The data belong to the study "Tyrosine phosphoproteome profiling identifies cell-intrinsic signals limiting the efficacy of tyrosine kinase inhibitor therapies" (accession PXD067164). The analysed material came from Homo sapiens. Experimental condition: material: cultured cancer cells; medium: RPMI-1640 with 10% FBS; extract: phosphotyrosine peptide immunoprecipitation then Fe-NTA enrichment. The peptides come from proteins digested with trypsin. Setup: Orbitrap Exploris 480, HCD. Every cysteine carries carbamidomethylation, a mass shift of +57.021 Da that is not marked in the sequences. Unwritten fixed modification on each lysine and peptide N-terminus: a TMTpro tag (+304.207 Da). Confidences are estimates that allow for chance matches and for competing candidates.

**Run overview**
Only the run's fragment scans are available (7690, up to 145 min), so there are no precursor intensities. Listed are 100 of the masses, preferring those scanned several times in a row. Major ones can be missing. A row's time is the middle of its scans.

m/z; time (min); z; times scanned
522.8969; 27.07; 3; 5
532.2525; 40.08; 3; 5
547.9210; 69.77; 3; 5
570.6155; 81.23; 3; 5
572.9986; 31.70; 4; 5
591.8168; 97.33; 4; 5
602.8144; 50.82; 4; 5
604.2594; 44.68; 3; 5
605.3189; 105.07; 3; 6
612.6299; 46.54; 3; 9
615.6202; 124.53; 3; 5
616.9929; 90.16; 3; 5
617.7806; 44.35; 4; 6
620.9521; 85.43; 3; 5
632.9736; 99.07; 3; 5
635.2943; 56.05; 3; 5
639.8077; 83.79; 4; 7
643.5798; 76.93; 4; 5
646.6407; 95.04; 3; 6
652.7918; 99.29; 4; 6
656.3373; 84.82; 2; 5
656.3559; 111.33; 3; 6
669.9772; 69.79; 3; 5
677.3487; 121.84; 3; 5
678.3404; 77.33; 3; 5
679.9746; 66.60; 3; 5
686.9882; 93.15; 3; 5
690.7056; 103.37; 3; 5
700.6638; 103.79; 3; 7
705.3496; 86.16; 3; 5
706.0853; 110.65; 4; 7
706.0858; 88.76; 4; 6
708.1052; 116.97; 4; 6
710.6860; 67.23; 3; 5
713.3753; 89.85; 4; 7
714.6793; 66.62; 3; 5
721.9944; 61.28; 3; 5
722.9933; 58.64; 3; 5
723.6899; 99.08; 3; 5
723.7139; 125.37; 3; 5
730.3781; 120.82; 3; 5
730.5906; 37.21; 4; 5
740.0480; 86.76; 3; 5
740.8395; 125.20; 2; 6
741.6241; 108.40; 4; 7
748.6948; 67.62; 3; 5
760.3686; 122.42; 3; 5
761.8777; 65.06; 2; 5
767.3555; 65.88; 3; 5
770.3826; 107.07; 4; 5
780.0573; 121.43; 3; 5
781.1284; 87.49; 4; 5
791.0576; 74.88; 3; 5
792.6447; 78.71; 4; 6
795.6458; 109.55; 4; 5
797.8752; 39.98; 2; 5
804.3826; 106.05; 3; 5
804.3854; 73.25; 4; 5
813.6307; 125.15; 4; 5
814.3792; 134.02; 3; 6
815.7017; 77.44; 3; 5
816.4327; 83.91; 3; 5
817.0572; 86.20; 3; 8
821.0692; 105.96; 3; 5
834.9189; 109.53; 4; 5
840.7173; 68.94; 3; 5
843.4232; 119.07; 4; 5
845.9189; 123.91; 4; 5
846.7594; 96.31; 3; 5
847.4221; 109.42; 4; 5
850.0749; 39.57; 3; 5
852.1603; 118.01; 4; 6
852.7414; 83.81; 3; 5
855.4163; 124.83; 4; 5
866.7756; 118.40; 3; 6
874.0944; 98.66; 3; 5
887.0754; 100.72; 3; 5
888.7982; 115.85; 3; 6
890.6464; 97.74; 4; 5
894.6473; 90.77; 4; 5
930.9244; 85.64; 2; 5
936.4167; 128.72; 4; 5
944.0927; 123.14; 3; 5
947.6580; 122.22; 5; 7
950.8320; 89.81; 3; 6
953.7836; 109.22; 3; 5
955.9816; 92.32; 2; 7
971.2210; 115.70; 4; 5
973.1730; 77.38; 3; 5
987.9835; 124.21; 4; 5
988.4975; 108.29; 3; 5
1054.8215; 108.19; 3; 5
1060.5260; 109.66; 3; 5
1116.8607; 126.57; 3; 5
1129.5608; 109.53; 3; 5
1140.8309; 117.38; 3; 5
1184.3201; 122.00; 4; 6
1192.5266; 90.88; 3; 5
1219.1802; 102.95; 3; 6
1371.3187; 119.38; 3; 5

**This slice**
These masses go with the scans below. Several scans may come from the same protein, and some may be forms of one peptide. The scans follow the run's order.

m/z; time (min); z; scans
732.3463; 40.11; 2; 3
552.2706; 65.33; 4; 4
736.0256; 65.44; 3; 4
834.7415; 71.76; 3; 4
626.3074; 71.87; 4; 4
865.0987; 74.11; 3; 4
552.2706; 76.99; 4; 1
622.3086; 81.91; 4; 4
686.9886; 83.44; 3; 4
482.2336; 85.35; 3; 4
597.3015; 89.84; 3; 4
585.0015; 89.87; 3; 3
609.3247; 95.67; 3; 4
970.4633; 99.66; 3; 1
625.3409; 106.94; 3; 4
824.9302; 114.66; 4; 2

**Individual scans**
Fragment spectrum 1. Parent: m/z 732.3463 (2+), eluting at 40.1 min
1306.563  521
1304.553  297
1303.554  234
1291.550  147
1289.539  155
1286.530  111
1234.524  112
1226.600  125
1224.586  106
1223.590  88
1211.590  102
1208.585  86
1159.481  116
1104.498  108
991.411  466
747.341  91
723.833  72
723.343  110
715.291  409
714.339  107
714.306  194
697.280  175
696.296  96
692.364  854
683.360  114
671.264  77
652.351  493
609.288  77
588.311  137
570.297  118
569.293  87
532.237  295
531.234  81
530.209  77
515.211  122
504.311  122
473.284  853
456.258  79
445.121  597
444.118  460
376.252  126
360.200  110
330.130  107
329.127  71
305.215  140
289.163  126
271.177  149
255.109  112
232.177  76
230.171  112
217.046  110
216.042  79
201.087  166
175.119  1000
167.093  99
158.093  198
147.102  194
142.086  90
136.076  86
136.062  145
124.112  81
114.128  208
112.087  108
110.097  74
Rank 1: AQY(+79.97)EDIANR
Certainty: 99%
Fragment annotation:
y1 175.119
y2 289.163
y3 360.200
y4 473.284
y5 588.311
b1 376.252
b2 504.311
b3 747.341
b5 991.411
b6 1104.498
y1-NH3 158.093
y4-NH3 456.258
y5-H2O 570.297
precursor-H3PO4(2+) 683.360
precursor-H2O(2+) 723.343
precursor-NH3(2+) 723.833
immonium R-NH3 112.087
immonium Y 136.076
immonium Y(ph) 216.042
tag ion 305.215

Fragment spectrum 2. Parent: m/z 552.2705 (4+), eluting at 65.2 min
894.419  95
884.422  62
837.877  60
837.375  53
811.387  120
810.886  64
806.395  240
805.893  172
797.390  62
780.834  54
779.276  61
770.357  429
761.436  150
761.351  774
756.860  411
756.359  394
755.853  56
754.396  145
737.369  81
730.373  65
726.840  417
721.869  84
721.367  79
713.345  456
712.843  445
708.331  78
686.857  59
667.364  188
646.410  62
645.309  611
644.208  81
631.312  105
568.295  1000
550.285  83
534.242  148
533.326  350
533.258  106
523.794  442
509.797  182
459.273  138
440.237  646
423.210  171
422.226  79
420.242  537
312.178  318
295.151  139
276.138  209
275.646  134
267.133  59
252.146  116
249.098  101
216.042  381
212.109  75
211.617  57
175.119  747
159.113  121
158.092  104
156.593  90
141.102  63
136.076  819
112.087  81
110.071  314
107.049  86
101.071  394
Rank 1: DILDREY(+79.97)YSVQQHR
Certainty: 90%
Runners-up: DILDREYY(+79.97)SVQQHR (5%)
The doubt is over which residue is modified.
Fragment annotation under the best match:
y1 175.119
y2 312.178
y2(2+) 156.593
y3 440.237
y4 568.295
y5 667.364
y6 754.396
y11(2+) 780.834
y12(2+) 837.375
b1 420.242
b2 533.326
b3 646.410
b4 761.436
b5(2+) 459.273
b6(2+) 523.794
b7(2+) 645.309
b8(2+) 726.840
b9(2+) 770.357
y1-NH3 158.092
y2-NH3 295.151
y3-H2O 422.226
y3-NH3 423.210
y3-NH3(2+) 212.109
y4-H2O 550.285
y4-NH3(2+) 276.138
y6-NH3 737.369
b9-H2O(2+) 761.351
b10-H2O(2+) 810.886
int DREY(+79.97) 644.208
immonium Q 101.071
immonium H 110.071
immonium R-NH3 112.087
immonium Y 136.076
immonium Y(ph) 216.042
b10-H2O(2+)+i 811.387
y12(2+)+i 837.877

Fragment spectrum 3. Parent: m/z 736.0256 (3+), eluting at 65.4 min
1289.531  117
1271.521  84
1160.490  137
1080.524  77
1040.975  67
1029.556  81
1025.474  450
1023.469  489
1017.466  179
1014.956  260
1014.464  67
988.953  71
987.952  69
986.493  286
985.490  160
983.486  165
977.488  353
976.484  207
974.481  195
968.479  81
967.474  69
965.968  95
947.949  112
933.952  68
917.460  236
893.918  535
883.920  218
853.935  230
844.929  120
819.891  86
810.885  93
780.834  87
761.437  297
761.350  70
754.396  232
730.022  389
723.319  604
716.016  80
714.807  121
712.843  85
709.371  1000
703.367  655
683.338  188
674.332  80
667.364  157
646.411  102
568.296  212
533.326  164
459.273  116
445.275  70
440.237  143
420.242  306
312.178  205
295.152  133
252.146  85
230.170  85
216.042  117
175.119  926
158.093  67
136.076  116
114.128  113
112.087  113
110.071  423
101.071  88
The same neutral mass as scan 2, in a different charge state and at about the same time. Recurring here: that scan's b5(2+), y1, y2, y3, y4, y5, y6 and y11(2+).
Rank 1: DILDREY(+79.97)YSVQQHR
Certainty: 90%
Runners-up: DILDREYY(+79.97)SVQQHR (5%)
The doubt is over which residue is modified.
Fragment annotation under the best match:
y1 175.119
y2 312.178
y3 440.237
y4 568.296
y5 667.364
y6 754.396
y7 917.460
y8 1160.490
y9 1289.531
y10(2+) 723.319
y11(2+) 780.834
y13(2+) 893.918
b1 420.242
b2 533.326
b3 646.411
b4 761.437
b5(2+) 459.273
b10(2+) 819.891
b11(2+) 883.920
b12(2+) 947.949
y1-NH3 158.093
y2-NH3 295.152
y9-H2O 1271.521
y10-NH3(2+) 714.807
b6-NH3 1029.556
b9-H2O(2+) 761.350
b10-H2O(2+) 810.885
precursor-H3PO4(3+) 703.367
precursor-H2O(3+) 730.022
immonium Q 101.071
immonium H 110.071
immonium R-NH3 112.087
immonium Y 136.076
immonium Y(ph) 216.042

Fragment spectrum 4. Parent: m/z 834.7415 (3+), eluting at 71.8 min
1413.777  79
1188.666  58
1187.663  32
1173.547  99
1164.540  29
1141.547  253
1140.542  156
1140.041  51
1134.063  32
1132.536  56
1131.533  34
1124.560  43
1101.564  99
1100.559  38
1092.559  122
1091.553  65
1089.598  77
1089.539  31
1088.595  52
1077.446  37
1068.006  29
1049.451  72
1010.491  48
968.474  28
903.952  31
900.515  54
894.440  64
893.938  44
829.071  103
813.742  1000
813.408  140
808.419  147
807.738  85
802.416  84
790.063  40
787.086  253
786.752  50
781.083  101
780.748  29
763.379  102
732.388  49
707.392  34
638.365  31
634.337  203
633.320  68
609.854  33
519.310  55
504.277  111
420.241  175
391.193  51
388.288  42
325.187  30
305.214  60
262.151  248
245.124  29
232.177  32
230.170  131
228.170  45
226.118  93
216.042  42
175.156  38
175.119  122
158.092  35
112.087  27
Rank 1: DVDEAY(+79.97)M(+15.99)NKVELESR
Certainty: 99%
Fragment annotation:
y1 175.119
y2 262.151
y3 391.193
y4 504.277
y5 633.320
y6 732.388
b1 420.241
b2 519.310
b3 634.337
b4 763.379
b6 1077.446
y1-NH3 158.092
y2-NH3 245.124
a6 1049.451
precursor-CH4SO(3+) 813.408
precursor-NH3(3+) 829.071
immonium R-NH3 112.087
immonium Y(ph) 216.042
tag ion 305.214

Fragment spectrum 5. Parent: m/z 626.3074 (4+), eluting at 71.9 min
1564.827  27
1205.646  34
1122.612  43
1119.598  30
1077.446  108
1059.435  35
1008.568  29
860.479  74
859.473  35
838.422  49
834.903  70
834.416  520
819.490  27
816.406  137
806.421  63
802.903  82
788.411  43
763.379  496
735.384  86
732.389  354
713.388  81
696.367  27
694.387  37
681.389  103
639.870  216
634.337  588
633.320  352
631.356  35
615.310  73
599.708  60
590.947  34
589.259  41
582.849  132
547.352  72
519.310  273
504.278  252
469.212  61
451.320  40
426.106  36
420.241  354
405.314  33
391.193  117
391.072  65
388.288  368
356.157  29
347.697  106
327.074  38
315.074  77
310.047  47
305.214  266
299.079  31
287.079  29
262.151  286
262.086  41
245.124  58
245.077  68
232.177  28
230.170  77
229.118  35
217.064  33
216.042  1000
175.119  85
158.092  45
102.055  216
The same neutral mass as scan 4, at another charge and at about the same time. Recurring here: scan 4's b4, b6, y1, y2, y3, y4, y5 and y6.
Rank 1: DVDEAY(+79.97)M(+15.99)NKVELESR
Certainty: 99%
Fragment annotation:
y1 175.119
y2 262.151
y3 391.193
y4 504.278
y5 633.320
y6 732.389
y7(2+) 582.849
y8(2+) 639.870
y9(2+) 713.388
y10(2+) 834.903
b1 420.241
b2 519.310
b3 634.337
b4 763.379
b5 834.416
b6 1077.446
y1-NH3 158.092
y2-NH3 245.124
y5-H2O 615.310
y8-NH3(2+) 631.356
y9-CH4SO(2+) 681.389
y10-CH4SO(2+) 802.903
b5-H2O 816.406
b6-H2O 1059.435
a4 735.384
a5 806.421
int VE 229.118
int DE 245.077
int M(+15.99)N 262.086
int AY(+79.97)-CO 287.079
int AY(+79.97) 315.074
int Y(+79.97)M(+15.99) 391.072
int NK 547.352
int M(+15.99)NK 694.387
immonium E 102.055
immonium Y(ph) 216.042
tag ion 305.214

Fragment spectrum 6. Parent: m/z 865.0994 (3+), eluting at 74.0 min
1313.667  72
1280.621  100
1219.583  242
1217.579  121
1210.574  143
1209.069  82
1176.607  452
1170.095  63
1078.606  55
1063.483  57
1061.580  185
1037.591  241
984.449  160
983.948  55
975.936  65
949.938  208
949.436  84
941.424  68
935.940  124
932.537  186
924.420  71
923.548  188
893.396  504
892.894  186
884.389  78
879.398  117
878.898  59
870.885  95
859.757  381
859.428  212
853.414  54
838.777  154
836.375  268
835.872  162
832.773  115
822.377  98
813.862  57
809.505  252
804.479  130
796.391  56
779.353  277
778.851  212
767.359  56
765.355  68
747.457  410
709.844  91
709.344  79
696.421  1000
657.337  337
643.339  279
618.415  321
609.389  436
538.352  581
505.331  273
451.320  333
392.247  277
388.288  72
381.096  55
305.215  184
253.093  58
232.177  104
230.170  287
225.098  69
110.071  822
Rank 1: SLLEGQEDHY(+79.97)NNLSASK
Certainty: 99%
Fragment annotation:
y1 451.320
y2 538.352
y3 609.389
y4 696.421
y5 809.505
y6 923.548
y7 1037.591
y8 1280.621
y9(2+) 709.344
b1 392.247
b2 505.331
b3 618.415
b4 747.457
b5 804.479
b6 932.537
b7 1061.580
b8 1176.607
b9 1313.667
b9(2+) 657.337
b10(2+) 778.851
b11(2+) 835.872
b12(2+) 892.894
b13(2+) 949.436
y11-H2O(2+) 822.377
b12-NH3(2+) 884.389
b14-H2O(2+) 983.948
b16-NH3(2+) 1063.483
precursor-NH3(3+) 859.428
int DH-CO 225.098
int DH 253.093
int HY(+79.97) 381.096
immonium H 110.071
tag ion 305.215
y9(2+)+i 709.844
b10(2+)+i 779.353
b11(2+)+i 836.375
precursor-NH3(3+)+i 859.757

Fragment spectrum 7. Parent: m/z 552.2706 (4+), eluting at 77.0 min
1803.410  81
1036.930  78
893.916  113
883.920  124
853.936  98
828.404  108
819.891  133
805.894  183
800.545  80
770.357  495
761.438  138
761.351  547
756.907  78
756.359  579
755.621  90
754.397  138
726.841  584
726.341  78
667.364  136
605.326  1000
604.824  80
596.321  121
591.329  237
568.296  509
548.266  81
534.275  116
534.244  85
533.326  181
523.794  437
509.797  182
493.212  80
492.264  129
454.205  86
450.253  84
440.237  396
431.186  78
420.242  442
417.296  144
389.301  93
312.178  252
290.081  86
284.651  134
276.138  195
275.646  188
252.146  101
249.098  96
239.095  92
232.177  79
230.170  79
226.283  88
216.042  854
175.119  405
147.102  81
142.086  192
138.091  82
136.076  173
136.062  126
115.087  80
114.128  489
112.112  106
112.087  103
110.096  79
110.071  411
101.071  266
Same precursor as scan 2, but 12 min later. A modification may sit on another residue here, which would move the fragments between the two sites. The peaks in common include scan 2's b8(2+), b9(2+), y1, y2, y3, y4, y5 and y6.
Rank 1: DILDREYY(+79.97)SVQQHR
Certainty: 95%
Fragment annotation:
y1 175.119
y2 312.178
y3 440.237
y4 568.296
y4(2+) 284.651
y5 667.364
y6 754.397
y13(2+) 893.916
b1 420.242
b2 533.326
b4 761.438
b6(2+) 523.794
b7(2+) 605.326
b8(2+) 726.841
b9(2+) 770.357
b10(2+) 819.891
b11(2+) 883.920
y4-NH3(2+) 276.138
b7-H2O(2+) 596.321
b9-H2O(2+) 761.351
immonium Q 101.071
immonium H 110.071
immonium R-NH3 112.087
immonium Y 136.076
immonium Y(ph) 216.042

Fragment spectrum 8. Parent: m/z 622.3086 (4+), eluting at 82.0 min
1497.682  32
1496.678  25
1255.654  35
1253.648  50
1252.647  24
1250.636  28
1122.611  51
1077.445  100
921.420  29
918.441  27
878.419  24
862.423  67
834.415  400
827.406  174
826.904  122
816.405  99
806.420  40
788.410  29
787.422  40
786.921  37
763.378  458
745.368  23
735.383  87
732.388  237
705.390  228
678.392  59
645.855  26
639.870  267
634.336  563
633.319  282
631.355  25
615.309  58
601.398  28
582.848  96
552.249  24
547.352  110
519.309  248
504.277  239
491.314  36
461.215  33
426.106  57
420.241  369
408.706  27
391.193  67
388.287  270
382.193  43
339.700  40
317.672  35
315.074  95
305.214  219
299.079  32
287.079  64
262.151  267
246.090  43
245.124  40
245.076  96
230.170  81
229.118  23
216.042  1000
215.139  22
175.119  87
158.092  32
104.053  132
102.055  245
Against scan 5, this peptide measures about 16.00 Da lighter. The peaks in common include scan 5's y1, y2, y3, y4, y5, y6, y7(2+) and y8(2+). Shifted by that mass, divided by the ion's charge: that scan's y9(2+) to 705.390, y10(2+) to 826.904.
Rank 1: DVDEAY(+79.97)MNKVELESR
Certainty: 99%
Fragment annotation:
y1 175.119
y2 262.151
y3 391.193
y4 504.277
y5 633.319
y6 732.388
y7(2+) 582.848
y8(2+) 639.870
y9(2+) 705.390
y10(2+) 826.904
y11(2+) 862.423
b1 420.241
b2 519.309
b3 634.336
b4 763.378
b5 834.415
b6 1077.445
y1-NH3 158.092
y2-NH3 245.124
y5-H2O 615.309
y8-NH3(2+) 631.355
b4-H2O 745.368
b5-H2O 816.405
b10-H2O(2+) 918.441
a2 491.314
a4 735.383
a5 806.420
int VE 229.118
int DE 245.076
int MN 246.090
int AY(+79.97)-CO 287.079
int AY(+79.97) 315.074
int NK 547.352
int MNK 678.392
int Y(+79.97)MNK 921.420
immonium E 102.055
immonium M 104.053
immonium Y(ph) 216.042
tag ion 305.214
y10(2+)+i 827.406

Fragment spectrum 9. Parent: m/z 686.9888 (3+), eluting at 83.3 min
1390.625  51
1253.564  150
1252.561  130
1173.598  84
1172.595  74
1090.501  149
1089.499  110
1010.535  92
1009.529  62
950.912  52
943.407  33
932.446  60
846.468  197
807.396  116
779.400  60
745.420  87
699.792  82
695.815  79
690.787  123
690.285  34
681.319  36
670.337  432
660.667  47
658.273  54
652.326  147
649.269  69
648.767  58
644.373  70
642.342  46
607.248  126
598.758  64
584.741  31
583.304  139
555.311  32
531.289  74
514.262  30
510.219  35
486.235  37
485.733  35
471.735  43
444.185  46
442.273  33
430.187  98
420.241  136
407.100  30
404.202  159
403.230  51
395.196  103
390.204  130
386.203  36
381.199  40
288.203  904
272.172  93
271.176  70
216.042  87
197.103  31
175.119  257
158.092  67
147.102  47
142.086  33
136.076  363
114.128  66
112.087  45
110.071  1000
Rank 1: DYSHYY(+79.97)TTIQDLR
Certainty: 95%
Fragment annotation:
y1 175.119
y2 288.203
y3 403.230
y4 531.289
y5 644.373
y6 745.420
y7 846.468
y8 1089.499
y9 1252.561
b1 420.241
b2 583.304
b3 670.337
b4 807.396
b4(2+) 404.202
b5(2+) 485.733
b6(2+) 607.248
y1-NH3 158.092
y2-NH3 271.176
y3-NH3 386.203
y4-NH3 514.262
b3-H2O 652.326
b4-H2O(2+) 395.196
b7-H2O(2+) 648.767
a2 555.311
a3 642.342
a4 779.400
precursor-NH3(3+) 681.319
int YY(+79.97) 407.100
immonium H 110.071
immonium R-NH3 112.087
immonium Y 136.076
immonium Y(ph) 216.042
b5(2+)+i 486.235
b7-H2O(2+)+i 649.269
y8+i 1090.501
y9+i 1253.564

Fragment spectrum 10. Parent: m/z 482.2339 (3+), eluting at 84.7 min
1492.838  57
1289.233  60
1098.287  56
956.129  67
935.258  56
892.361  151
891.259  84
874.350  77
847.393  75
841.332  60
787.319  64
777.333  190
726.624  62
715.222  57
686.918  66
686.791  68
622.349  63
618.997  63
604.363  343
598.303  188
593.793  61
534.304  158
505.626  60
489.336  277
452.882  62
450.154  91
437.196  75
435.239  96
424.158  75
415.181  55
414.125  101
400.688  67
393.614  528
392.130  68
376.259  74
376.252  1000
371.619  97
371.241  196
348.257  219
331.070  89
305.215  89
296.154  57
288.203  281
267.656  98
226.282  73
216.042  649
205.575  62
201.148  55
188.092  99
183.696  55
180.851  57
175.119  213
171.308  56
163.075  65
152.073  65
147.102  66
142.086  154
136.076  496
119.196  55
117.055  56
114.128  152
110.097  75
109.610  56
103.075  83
Rank 1: ALDY(+79.97)YM(+15.99)LR
Certainty: 99%
Fragment annotation:
y1 175.119
y2 288.203
y3 435.239
y4 598.303
y5 841.332
b1 376.252
b2 489.336
b3 604.363
b4 847.393
y3-CH4SO 371.241
y4-CH4SO 534.304
y5-CH4SO 777.333
y6-CH4SO 892.361
a1 348.257
immonium Y 136.076
immonium Y(ph) 216.042
tag ion 305.215

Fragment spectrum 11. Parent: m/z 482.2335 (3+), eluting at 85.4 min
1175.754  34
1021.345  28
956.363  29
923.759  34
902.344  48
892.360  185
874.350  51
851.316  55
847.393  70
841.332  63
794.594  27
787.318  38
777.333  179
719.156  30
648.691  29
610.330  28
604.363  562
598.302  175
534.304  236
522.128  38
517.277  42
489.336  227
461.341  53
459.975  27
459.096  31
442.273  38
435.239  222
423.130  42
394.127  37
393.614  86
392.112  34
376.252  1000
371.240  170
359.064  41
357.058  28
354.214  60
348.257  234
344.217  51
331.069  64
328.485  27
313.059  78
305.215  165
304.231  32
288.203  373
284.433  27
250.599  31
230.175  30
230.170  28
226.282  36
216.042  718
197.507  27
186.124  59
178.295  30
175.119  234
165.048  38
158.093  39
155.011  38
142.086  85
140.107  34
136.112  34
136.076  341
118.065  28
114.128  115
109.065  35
Same precursor as scan 10. Shared peaks include that scan's b2, b3, b4, y1, y2, y3, y4 and y5.
Rank 1: ALDY(+79.97)YM(+15.99)LR
Certainty: 99%
Fragment annotation:
y1 175.119
y2 288.203
y3 435.239
y4 598.302
y5 841.332
y6 956.363
b1 376.252
b2 489.336
b3 604.363
b4 847.393
y1-NH3 158.093
y3-CH4SO 371.240
y4-CH4SO 534.304
y5-CH4SO 777.333
y6-CH4SO 892.360
a1 348.257
a2 461.341
int DY(+79.97)-CO 331.069
int DY(+79.97) 359.064
int DY(+79.97)Y 522.128
immonium Y 136.076
immonium Y(ph) 216.042
tag ion 305.215

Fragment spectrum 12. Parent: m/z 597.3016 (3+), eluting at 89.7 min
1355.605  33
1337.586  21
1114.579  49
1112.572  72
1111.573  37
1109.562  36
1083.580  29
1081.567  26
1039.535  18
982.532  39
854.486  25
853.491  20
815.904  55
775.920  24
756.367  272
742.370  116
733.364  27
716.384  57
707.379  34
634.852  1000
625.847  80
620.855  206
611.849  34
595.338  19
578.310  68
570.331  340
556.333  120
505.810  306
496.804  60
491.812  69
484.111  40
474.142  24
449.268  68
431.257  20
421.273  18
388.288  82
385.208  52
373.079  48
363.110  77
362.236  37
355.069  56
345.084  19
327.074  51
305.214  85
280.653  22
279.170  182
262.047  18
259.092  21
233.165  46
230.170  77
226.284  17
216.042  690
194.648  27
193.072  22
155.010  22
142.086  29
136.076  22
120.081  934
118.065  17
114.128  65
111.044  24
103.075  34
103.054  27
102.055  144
Rank 1: GSEKEEY(+79.97)FI
Certainty: 99%
Fragment annotation:
y2 279.170
b1 362.236
b2 449.268
b3 578.310
b4(2+) 505.810
b5(2+) 570.331
b6(2+) 634.852
b7(2+) 756.367
b2-H2O 431.257
b4-H2O(2+) 496.804
b6-H2O(2+) 625.847
a2 421.273
int EE 259.092
int EY(+79.97)-CO 345.084
int EY(+79.97)-H2O 355.069
int EY(+79.97) 373.079
immonium E 102.055
immonium F 120.081
immonium Y 136.076
immonium Y(ph) 216.042
tag ion 305.214

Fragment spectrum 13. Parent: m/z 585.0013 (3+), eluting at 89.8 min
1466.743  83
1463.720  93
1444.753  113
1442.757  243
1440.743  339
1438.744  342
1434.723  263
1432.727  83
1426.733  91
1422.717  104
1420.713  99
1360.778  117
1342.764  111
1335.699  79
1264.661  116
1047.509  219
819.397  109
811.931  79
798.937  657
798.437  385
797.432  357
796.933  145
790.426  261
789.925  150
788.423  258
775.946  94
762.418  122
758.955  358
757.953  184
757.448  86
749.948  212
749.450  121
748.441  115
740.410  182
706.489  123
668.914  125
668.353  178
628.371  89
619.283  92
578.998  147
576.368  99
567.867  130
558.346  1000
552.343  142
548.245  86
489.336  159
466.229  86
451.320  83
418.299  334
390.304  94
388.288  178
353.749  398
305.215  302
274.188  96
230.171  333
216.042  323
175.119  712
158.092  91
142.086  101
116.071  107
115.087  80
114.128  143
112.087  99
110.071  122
Rank 1: LASY(+79.97)LDKVR
Certainty: 99%
Fragment annotation:
y1 175.119
y2 274.188
y3 706.489
y3(2+) 353.749
y7 1264.661
y8 1335.699
y8(2+) 668.353
b1 418.299
b2 489.336
b3 576.368
b4 819.397
b6 1047.509
b7(2+) 740.410
y1-NH3 158.092
a1 390.304
precursor-H3PO4(3+) 552.343
precursor-H2O(3+) 578.998
immonium R-NH3 112.087
immonium Y(ph) 216.042
tag ion 305.215

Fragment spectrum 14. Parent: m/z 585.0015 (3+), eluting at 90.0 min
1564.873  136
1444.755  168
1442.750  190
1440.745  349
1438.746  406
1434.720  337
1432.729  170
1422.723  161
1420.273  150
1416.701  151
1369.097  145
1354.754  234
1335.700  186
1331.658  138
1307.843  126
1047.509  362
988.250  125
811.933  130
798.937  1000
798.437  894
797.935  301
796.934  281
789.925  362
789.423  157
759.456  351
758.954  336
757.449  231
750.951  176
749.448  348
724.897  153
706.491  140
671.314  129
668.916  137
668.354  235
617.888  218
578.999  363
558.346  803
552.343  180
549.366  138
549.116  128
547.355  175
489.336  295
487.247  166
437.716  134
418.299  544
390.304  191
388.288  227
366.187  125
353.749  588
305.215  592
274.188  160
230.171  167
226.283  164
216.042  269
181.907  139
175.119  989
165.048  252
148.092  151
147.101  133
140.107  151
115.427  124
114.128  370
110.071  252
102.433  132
The same precursor as scan 13 and at about the same time. Shared peaks include that scan's b2, b6, y1, y2, y3, y3(2+), y8 and y8(2+).
Rank 1: LASY(+79.97)LDKVR
Certainty: 98%
Fragment annotation:
y1 175.119
y2 274.188
y3 706.491
y3(2+) 353.749
y8 1335.700
y8(2+) 668.354
b1 418.299
b2 489.336
b6 1047.509
a1 390.304
precursor-H3PO4(3+) 552.343
precursor-H2O(3+) 578.999
immonium Y(ph) 216.042
tag ion 305.215

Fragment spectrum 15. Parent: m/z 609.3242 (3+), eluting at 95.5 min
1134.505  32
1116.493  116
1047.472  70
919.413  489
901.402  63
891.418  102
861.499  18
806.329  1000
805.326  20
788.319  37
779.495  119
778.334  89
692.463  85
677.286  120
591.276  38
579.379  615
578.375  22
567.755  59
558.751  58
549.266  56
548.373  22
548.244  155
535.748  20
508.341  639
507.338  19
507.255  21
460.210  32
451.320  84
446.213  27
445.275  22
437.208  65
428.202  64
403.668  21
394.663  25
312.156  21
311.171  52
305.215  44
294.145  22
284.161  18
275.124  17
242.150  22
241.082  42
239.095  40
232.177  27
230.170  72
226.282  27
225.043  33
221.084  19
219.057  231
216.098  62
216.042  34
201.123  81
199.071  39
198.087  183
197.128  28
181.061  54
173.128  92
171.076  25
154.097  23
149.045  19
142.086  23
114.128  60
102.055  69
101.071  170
Rank 1: Y(+79.97)EELQSLAGK
Certainty: 99%
Fragment annotation:
y1 451.320
y2 508.341
y3 579.379
y4 692.463
y5 779.495
b1 548.244
b2 677.286
b3 806.329
b4 919.413
b5 1047.472
b6 1134.505
y6-H2O(2+) 445.275
b3-H2O 788.319
b4-H2O 901.402
b6-H2O 1116.493
a3 778.334
a4 891.418
int SL-CO 173.128
int QS-H2O 198.087
int SL 201.123
int QS 216.098
int LQ 242.150
immonium Q 101.071
immonium E 102.055
immonium Y(ph) 216.042
tag ion 305.215

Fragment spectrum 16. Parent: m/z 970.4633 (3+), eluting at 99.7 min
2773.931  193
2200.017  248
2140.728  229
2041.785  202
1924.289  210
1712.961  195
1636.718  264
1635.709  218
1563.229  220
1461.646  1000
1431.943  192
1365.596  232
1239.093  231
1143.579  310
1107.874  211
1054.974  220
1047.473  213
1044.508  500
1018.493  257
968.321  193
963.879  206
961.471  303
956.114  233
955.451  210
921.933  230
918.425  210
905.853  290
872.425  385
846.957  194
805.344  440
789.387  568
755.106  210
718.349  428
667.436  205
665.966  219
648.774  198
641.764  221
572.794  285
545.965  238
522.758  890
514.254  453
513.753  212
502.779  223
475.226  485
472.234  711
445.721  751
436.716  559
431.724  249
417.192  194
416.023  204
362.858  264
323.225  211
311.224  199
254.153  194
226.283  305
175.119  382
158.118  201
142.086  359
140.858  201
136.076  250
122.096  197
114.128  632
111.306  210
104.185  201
Rank 1: GLY(+79.97)ATATVISSPSTEELSQDQGDR
Certainty: 90%
Fragment annotation:
y1 175.119
y4 475.226
y7 805.344
y8 918.425
y9 1047.473
y13 1461.646
y15 1635.709
b3 718.349
b4 789.387
b6 961.471
b5-H2O 872.425
b7-H2O 1044.508
b8-H2O 1143.579
immonium Y 136.076
y15+i 1636.718

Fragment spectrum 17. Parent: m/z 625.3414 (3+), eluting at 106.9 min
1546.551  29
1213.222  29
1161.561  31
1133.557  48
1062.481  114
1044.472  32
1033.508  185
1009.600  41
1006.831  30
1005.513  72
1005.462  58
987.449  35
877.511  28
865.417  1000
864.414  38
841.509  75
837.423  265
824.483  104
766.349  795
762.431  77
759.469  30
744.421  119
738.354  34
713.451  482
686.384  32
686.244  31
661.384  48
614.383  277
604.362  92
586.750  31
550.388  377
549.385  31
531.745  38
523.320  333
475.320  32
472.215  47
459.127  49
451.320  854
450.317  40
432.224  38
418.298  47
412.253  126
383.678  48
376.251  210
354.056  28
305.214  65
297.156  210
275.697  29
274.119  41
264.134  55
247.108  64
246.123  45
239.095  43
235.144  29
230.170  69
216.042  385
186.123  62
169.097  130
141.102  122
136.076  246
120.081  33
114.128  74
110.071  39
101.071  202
Rank 1: AFY(+79.97)VPAQYVK
Certainty: 99%
Fragment annotation:
y1 451.320
y2 550.388
y2(2+) 275.697
y3 713.451
y4 841.509
y6 1009.600
b1 376.251
b2 523.320
b3 766.349
b4 865.417
b6 1033.508
b7 1161.561
y4-NH3 824.483
a3 738.354
a4 837.423
a6 1005.513
int PA-CO 141.102
int PA 169.097
int PAQ 297.156
immonium Q 101.071
immonium F 120.081
immonium Y 136.076
immonium Y(ph) 216.042
tag ion 305.214

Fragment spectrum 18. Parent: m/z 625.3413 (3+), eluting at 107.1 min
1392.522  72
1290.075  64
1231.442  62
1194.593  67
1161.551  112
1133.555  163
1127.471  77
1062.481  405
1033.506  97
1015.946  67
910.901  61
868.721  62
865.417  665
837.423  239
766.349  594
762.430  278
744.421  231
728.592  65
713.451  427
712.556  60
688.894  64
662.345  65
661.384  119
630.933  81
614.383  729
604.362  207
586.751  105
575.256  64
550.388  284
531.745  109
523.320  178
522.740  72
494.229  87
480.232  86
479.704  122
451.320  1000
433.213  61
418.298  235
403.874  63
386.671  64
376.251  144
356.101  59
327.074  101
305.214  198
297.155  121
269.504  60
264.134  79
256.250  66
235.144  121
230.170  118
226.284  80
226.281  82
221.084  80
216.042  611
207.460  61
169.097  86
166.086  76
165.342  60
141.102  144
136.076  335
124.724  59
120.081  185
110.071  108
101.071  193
Same precursor as scan 17 and at about the same time. Recurring here: scan 17's b1, b2, b3, b4, b6, y1, y2 and y3.
Rank 1: AFY(+79.97)VPAQYVK
Certainty: 99%
Fragment annotation:
y1 451.320
y2 550.388
y3 713.451
b1 376.251
b2 523.320
b3 766.349
b4 865.417
b6 1033.506
a4 837.423
int PAQ 297.155
immonium Q 101.071
immonium F 120.081
immonium Y 136.076
immonium Y(ph) 216.042
tag ion 305.214

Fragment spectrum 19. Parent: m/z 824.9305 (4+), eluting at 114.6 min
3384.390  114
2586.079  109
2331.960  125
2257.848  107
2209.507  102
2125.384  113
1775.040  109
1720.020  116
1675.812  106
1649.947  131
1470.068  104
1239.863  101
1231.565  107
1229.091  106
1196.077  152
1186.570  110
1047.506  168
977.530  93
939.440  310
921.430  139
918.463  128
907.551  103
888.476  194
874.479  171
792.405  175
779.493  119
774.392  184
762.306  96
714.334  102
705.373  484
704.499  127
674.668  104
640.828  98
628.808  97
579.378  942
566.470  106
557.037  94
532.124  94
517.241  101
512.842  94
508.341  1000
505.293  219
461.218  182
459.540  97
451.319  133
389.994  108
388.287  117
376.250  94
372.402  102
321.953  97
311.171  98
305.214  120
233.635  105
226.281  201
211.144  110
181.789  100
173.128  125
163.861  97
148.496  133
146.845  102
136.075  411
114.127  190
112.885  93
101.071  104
Compared with scan 15, the neutral mass is about 1470.74 Da heavier. The peaks in common include scan 15's y1, y2, y3 and y5.
Rank 1: AEAESM(+15.99)YQIKY(+79.97)EELQSLAGK
Certainty: 99%
Fragment annotation:
y1 451.319
y2 508.341
y3 579.378
y5 779.493
y6 907.551
y11(2+) 977.530
b1 376.250
b2 505.293
b4 705.373
b5 792.405
b6 939.440
b10(2+) 888.476
b5-H2O 774.392
b6-H2O 921.430
b14-H2O(2+) 1186.570
int IKY(+79.97)E 918.463
immonium Q 101.071
immonium Y 136.075
tag ion 305.214

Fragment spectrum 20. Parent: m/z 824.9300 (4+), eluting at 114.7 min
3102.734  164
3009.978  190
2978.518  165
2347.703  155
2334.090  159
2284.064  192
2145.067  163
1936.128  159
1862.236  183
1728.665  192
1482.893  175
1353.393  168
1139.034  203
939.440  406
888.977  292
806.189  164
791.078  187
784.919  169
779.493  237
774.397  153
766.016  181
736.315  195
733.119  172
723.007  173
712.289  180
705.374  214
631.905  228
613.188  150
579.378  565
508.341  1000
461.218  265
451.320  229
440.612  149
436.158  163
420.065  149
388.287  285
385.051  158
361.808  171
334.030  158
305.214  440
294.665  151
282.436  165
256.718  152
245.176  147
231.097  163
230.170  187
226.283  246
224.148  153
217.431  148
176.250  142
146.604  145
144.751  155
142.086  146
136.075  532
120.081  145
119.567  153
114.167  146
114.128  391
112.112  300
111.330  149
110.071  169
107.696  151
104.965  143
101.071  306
Same precursor as scan 19 and at about the same time. Recurring here: scan 19's b4, b6, y1, y2, y3 and y5.
Rank 1: AEAESM(+15.99)YQIKY(+79.97)EELQSLAGK
Certainty: 50%
Runners-up: AEAESM(+15.99)Y(+79.97)QIKYEELQSLAGK (35%)
The doubt is over which residue is modified.
Fragment annotation under the best match:
y1 451.320
y2 508.341
y3 579.378
y5 779.493
b4 705.374
b6 939.440
b13(2+) 1139.034
b5-H2O 774.397
immonium Q 101.071
immonium Y 136.075
tag ion 305.214

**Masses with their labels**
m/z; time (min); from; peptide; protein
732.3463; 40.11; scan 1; AQY(+79.97)EDIANR; KRT8 (or a close relative)
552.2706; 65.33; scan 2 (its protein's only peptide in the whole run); DILDREY(+79.97)YSVQQHR (site uncertain); MST1R (rests on one peptide)
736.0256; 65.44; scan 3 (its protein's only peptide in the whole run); DILDREY(+79.97)YSVQQHR (site uncertain); MST1R (rests on one peptide)
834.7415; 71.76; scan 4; DVDEAY(+79.97)M(+15.99)NKVELESR; KRT8 (or a close relative)
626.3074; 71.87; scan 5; DVDEAY(+79.97)M(+15.99)NKVELESR; KRT8 (or a close relative)
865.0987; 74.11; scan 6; SLLEGQEDHY(+79.97)NNLSASK; KRT19 (or a close relative)
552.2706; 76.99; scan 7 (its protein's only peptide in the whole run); DILDREYY(+79.97)SVQQHR; MST1R (rests on one peptide)
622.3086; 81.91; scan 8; DVDEAY(+79.97)MNKVELESR; KRT8 (or a close relative)
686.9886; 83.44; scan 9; DYSHYY(+79.97)TTIQDLR; KRT19 (or a close relative)
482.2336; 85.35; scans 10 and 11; ALDY(+79.97)YM(+15.99)LR; TLN1
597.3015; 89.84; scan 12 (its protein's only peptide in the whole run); GSEKEEY(+79.97)FI; SMAGP (rests on one peptide)
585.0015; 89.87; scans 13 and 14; LASY(+79.97)LDKVR; KRT19 (or a close relative)
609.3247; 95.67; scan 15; Y(+79.97)EELQSLAGK; KRT8 (or a close relative)
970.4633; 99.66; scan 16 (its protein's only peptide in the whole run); GLY(+79.97)ATATVISSPSTEELSQDQGDR; RAPGEF2 (rests on one peptide)
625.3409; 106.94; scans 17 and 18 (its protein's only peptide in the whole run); AFY(+79.97)VPAQYVK; ARHGAP12 (rests on one peptide)
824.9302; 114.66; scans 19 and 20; AEAESM(+15.99)YQIKY(+79.97)EELQSLAGK; KRT8 (or a close relative)

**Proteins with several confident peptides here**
- Scans 1, 4, 5, 8, 15, 19 and 20: 4 peptides of Keratin, type II cytoskeletal 8 (KRT8, P05787). These scans cover residues 199-213, 265-273 and 276-295 of its 483 residues. 1 of the peptides could also come from a close relative.
- Scans 6, 9, 13 and 14: 3 peptides of Keratin, type I cytoskeletal 19 (KRT19, P08727). These scans cover residues 91-99, 126-138 and 382-398 of its 400 residues. 1 of the peptides could also come from a close relative.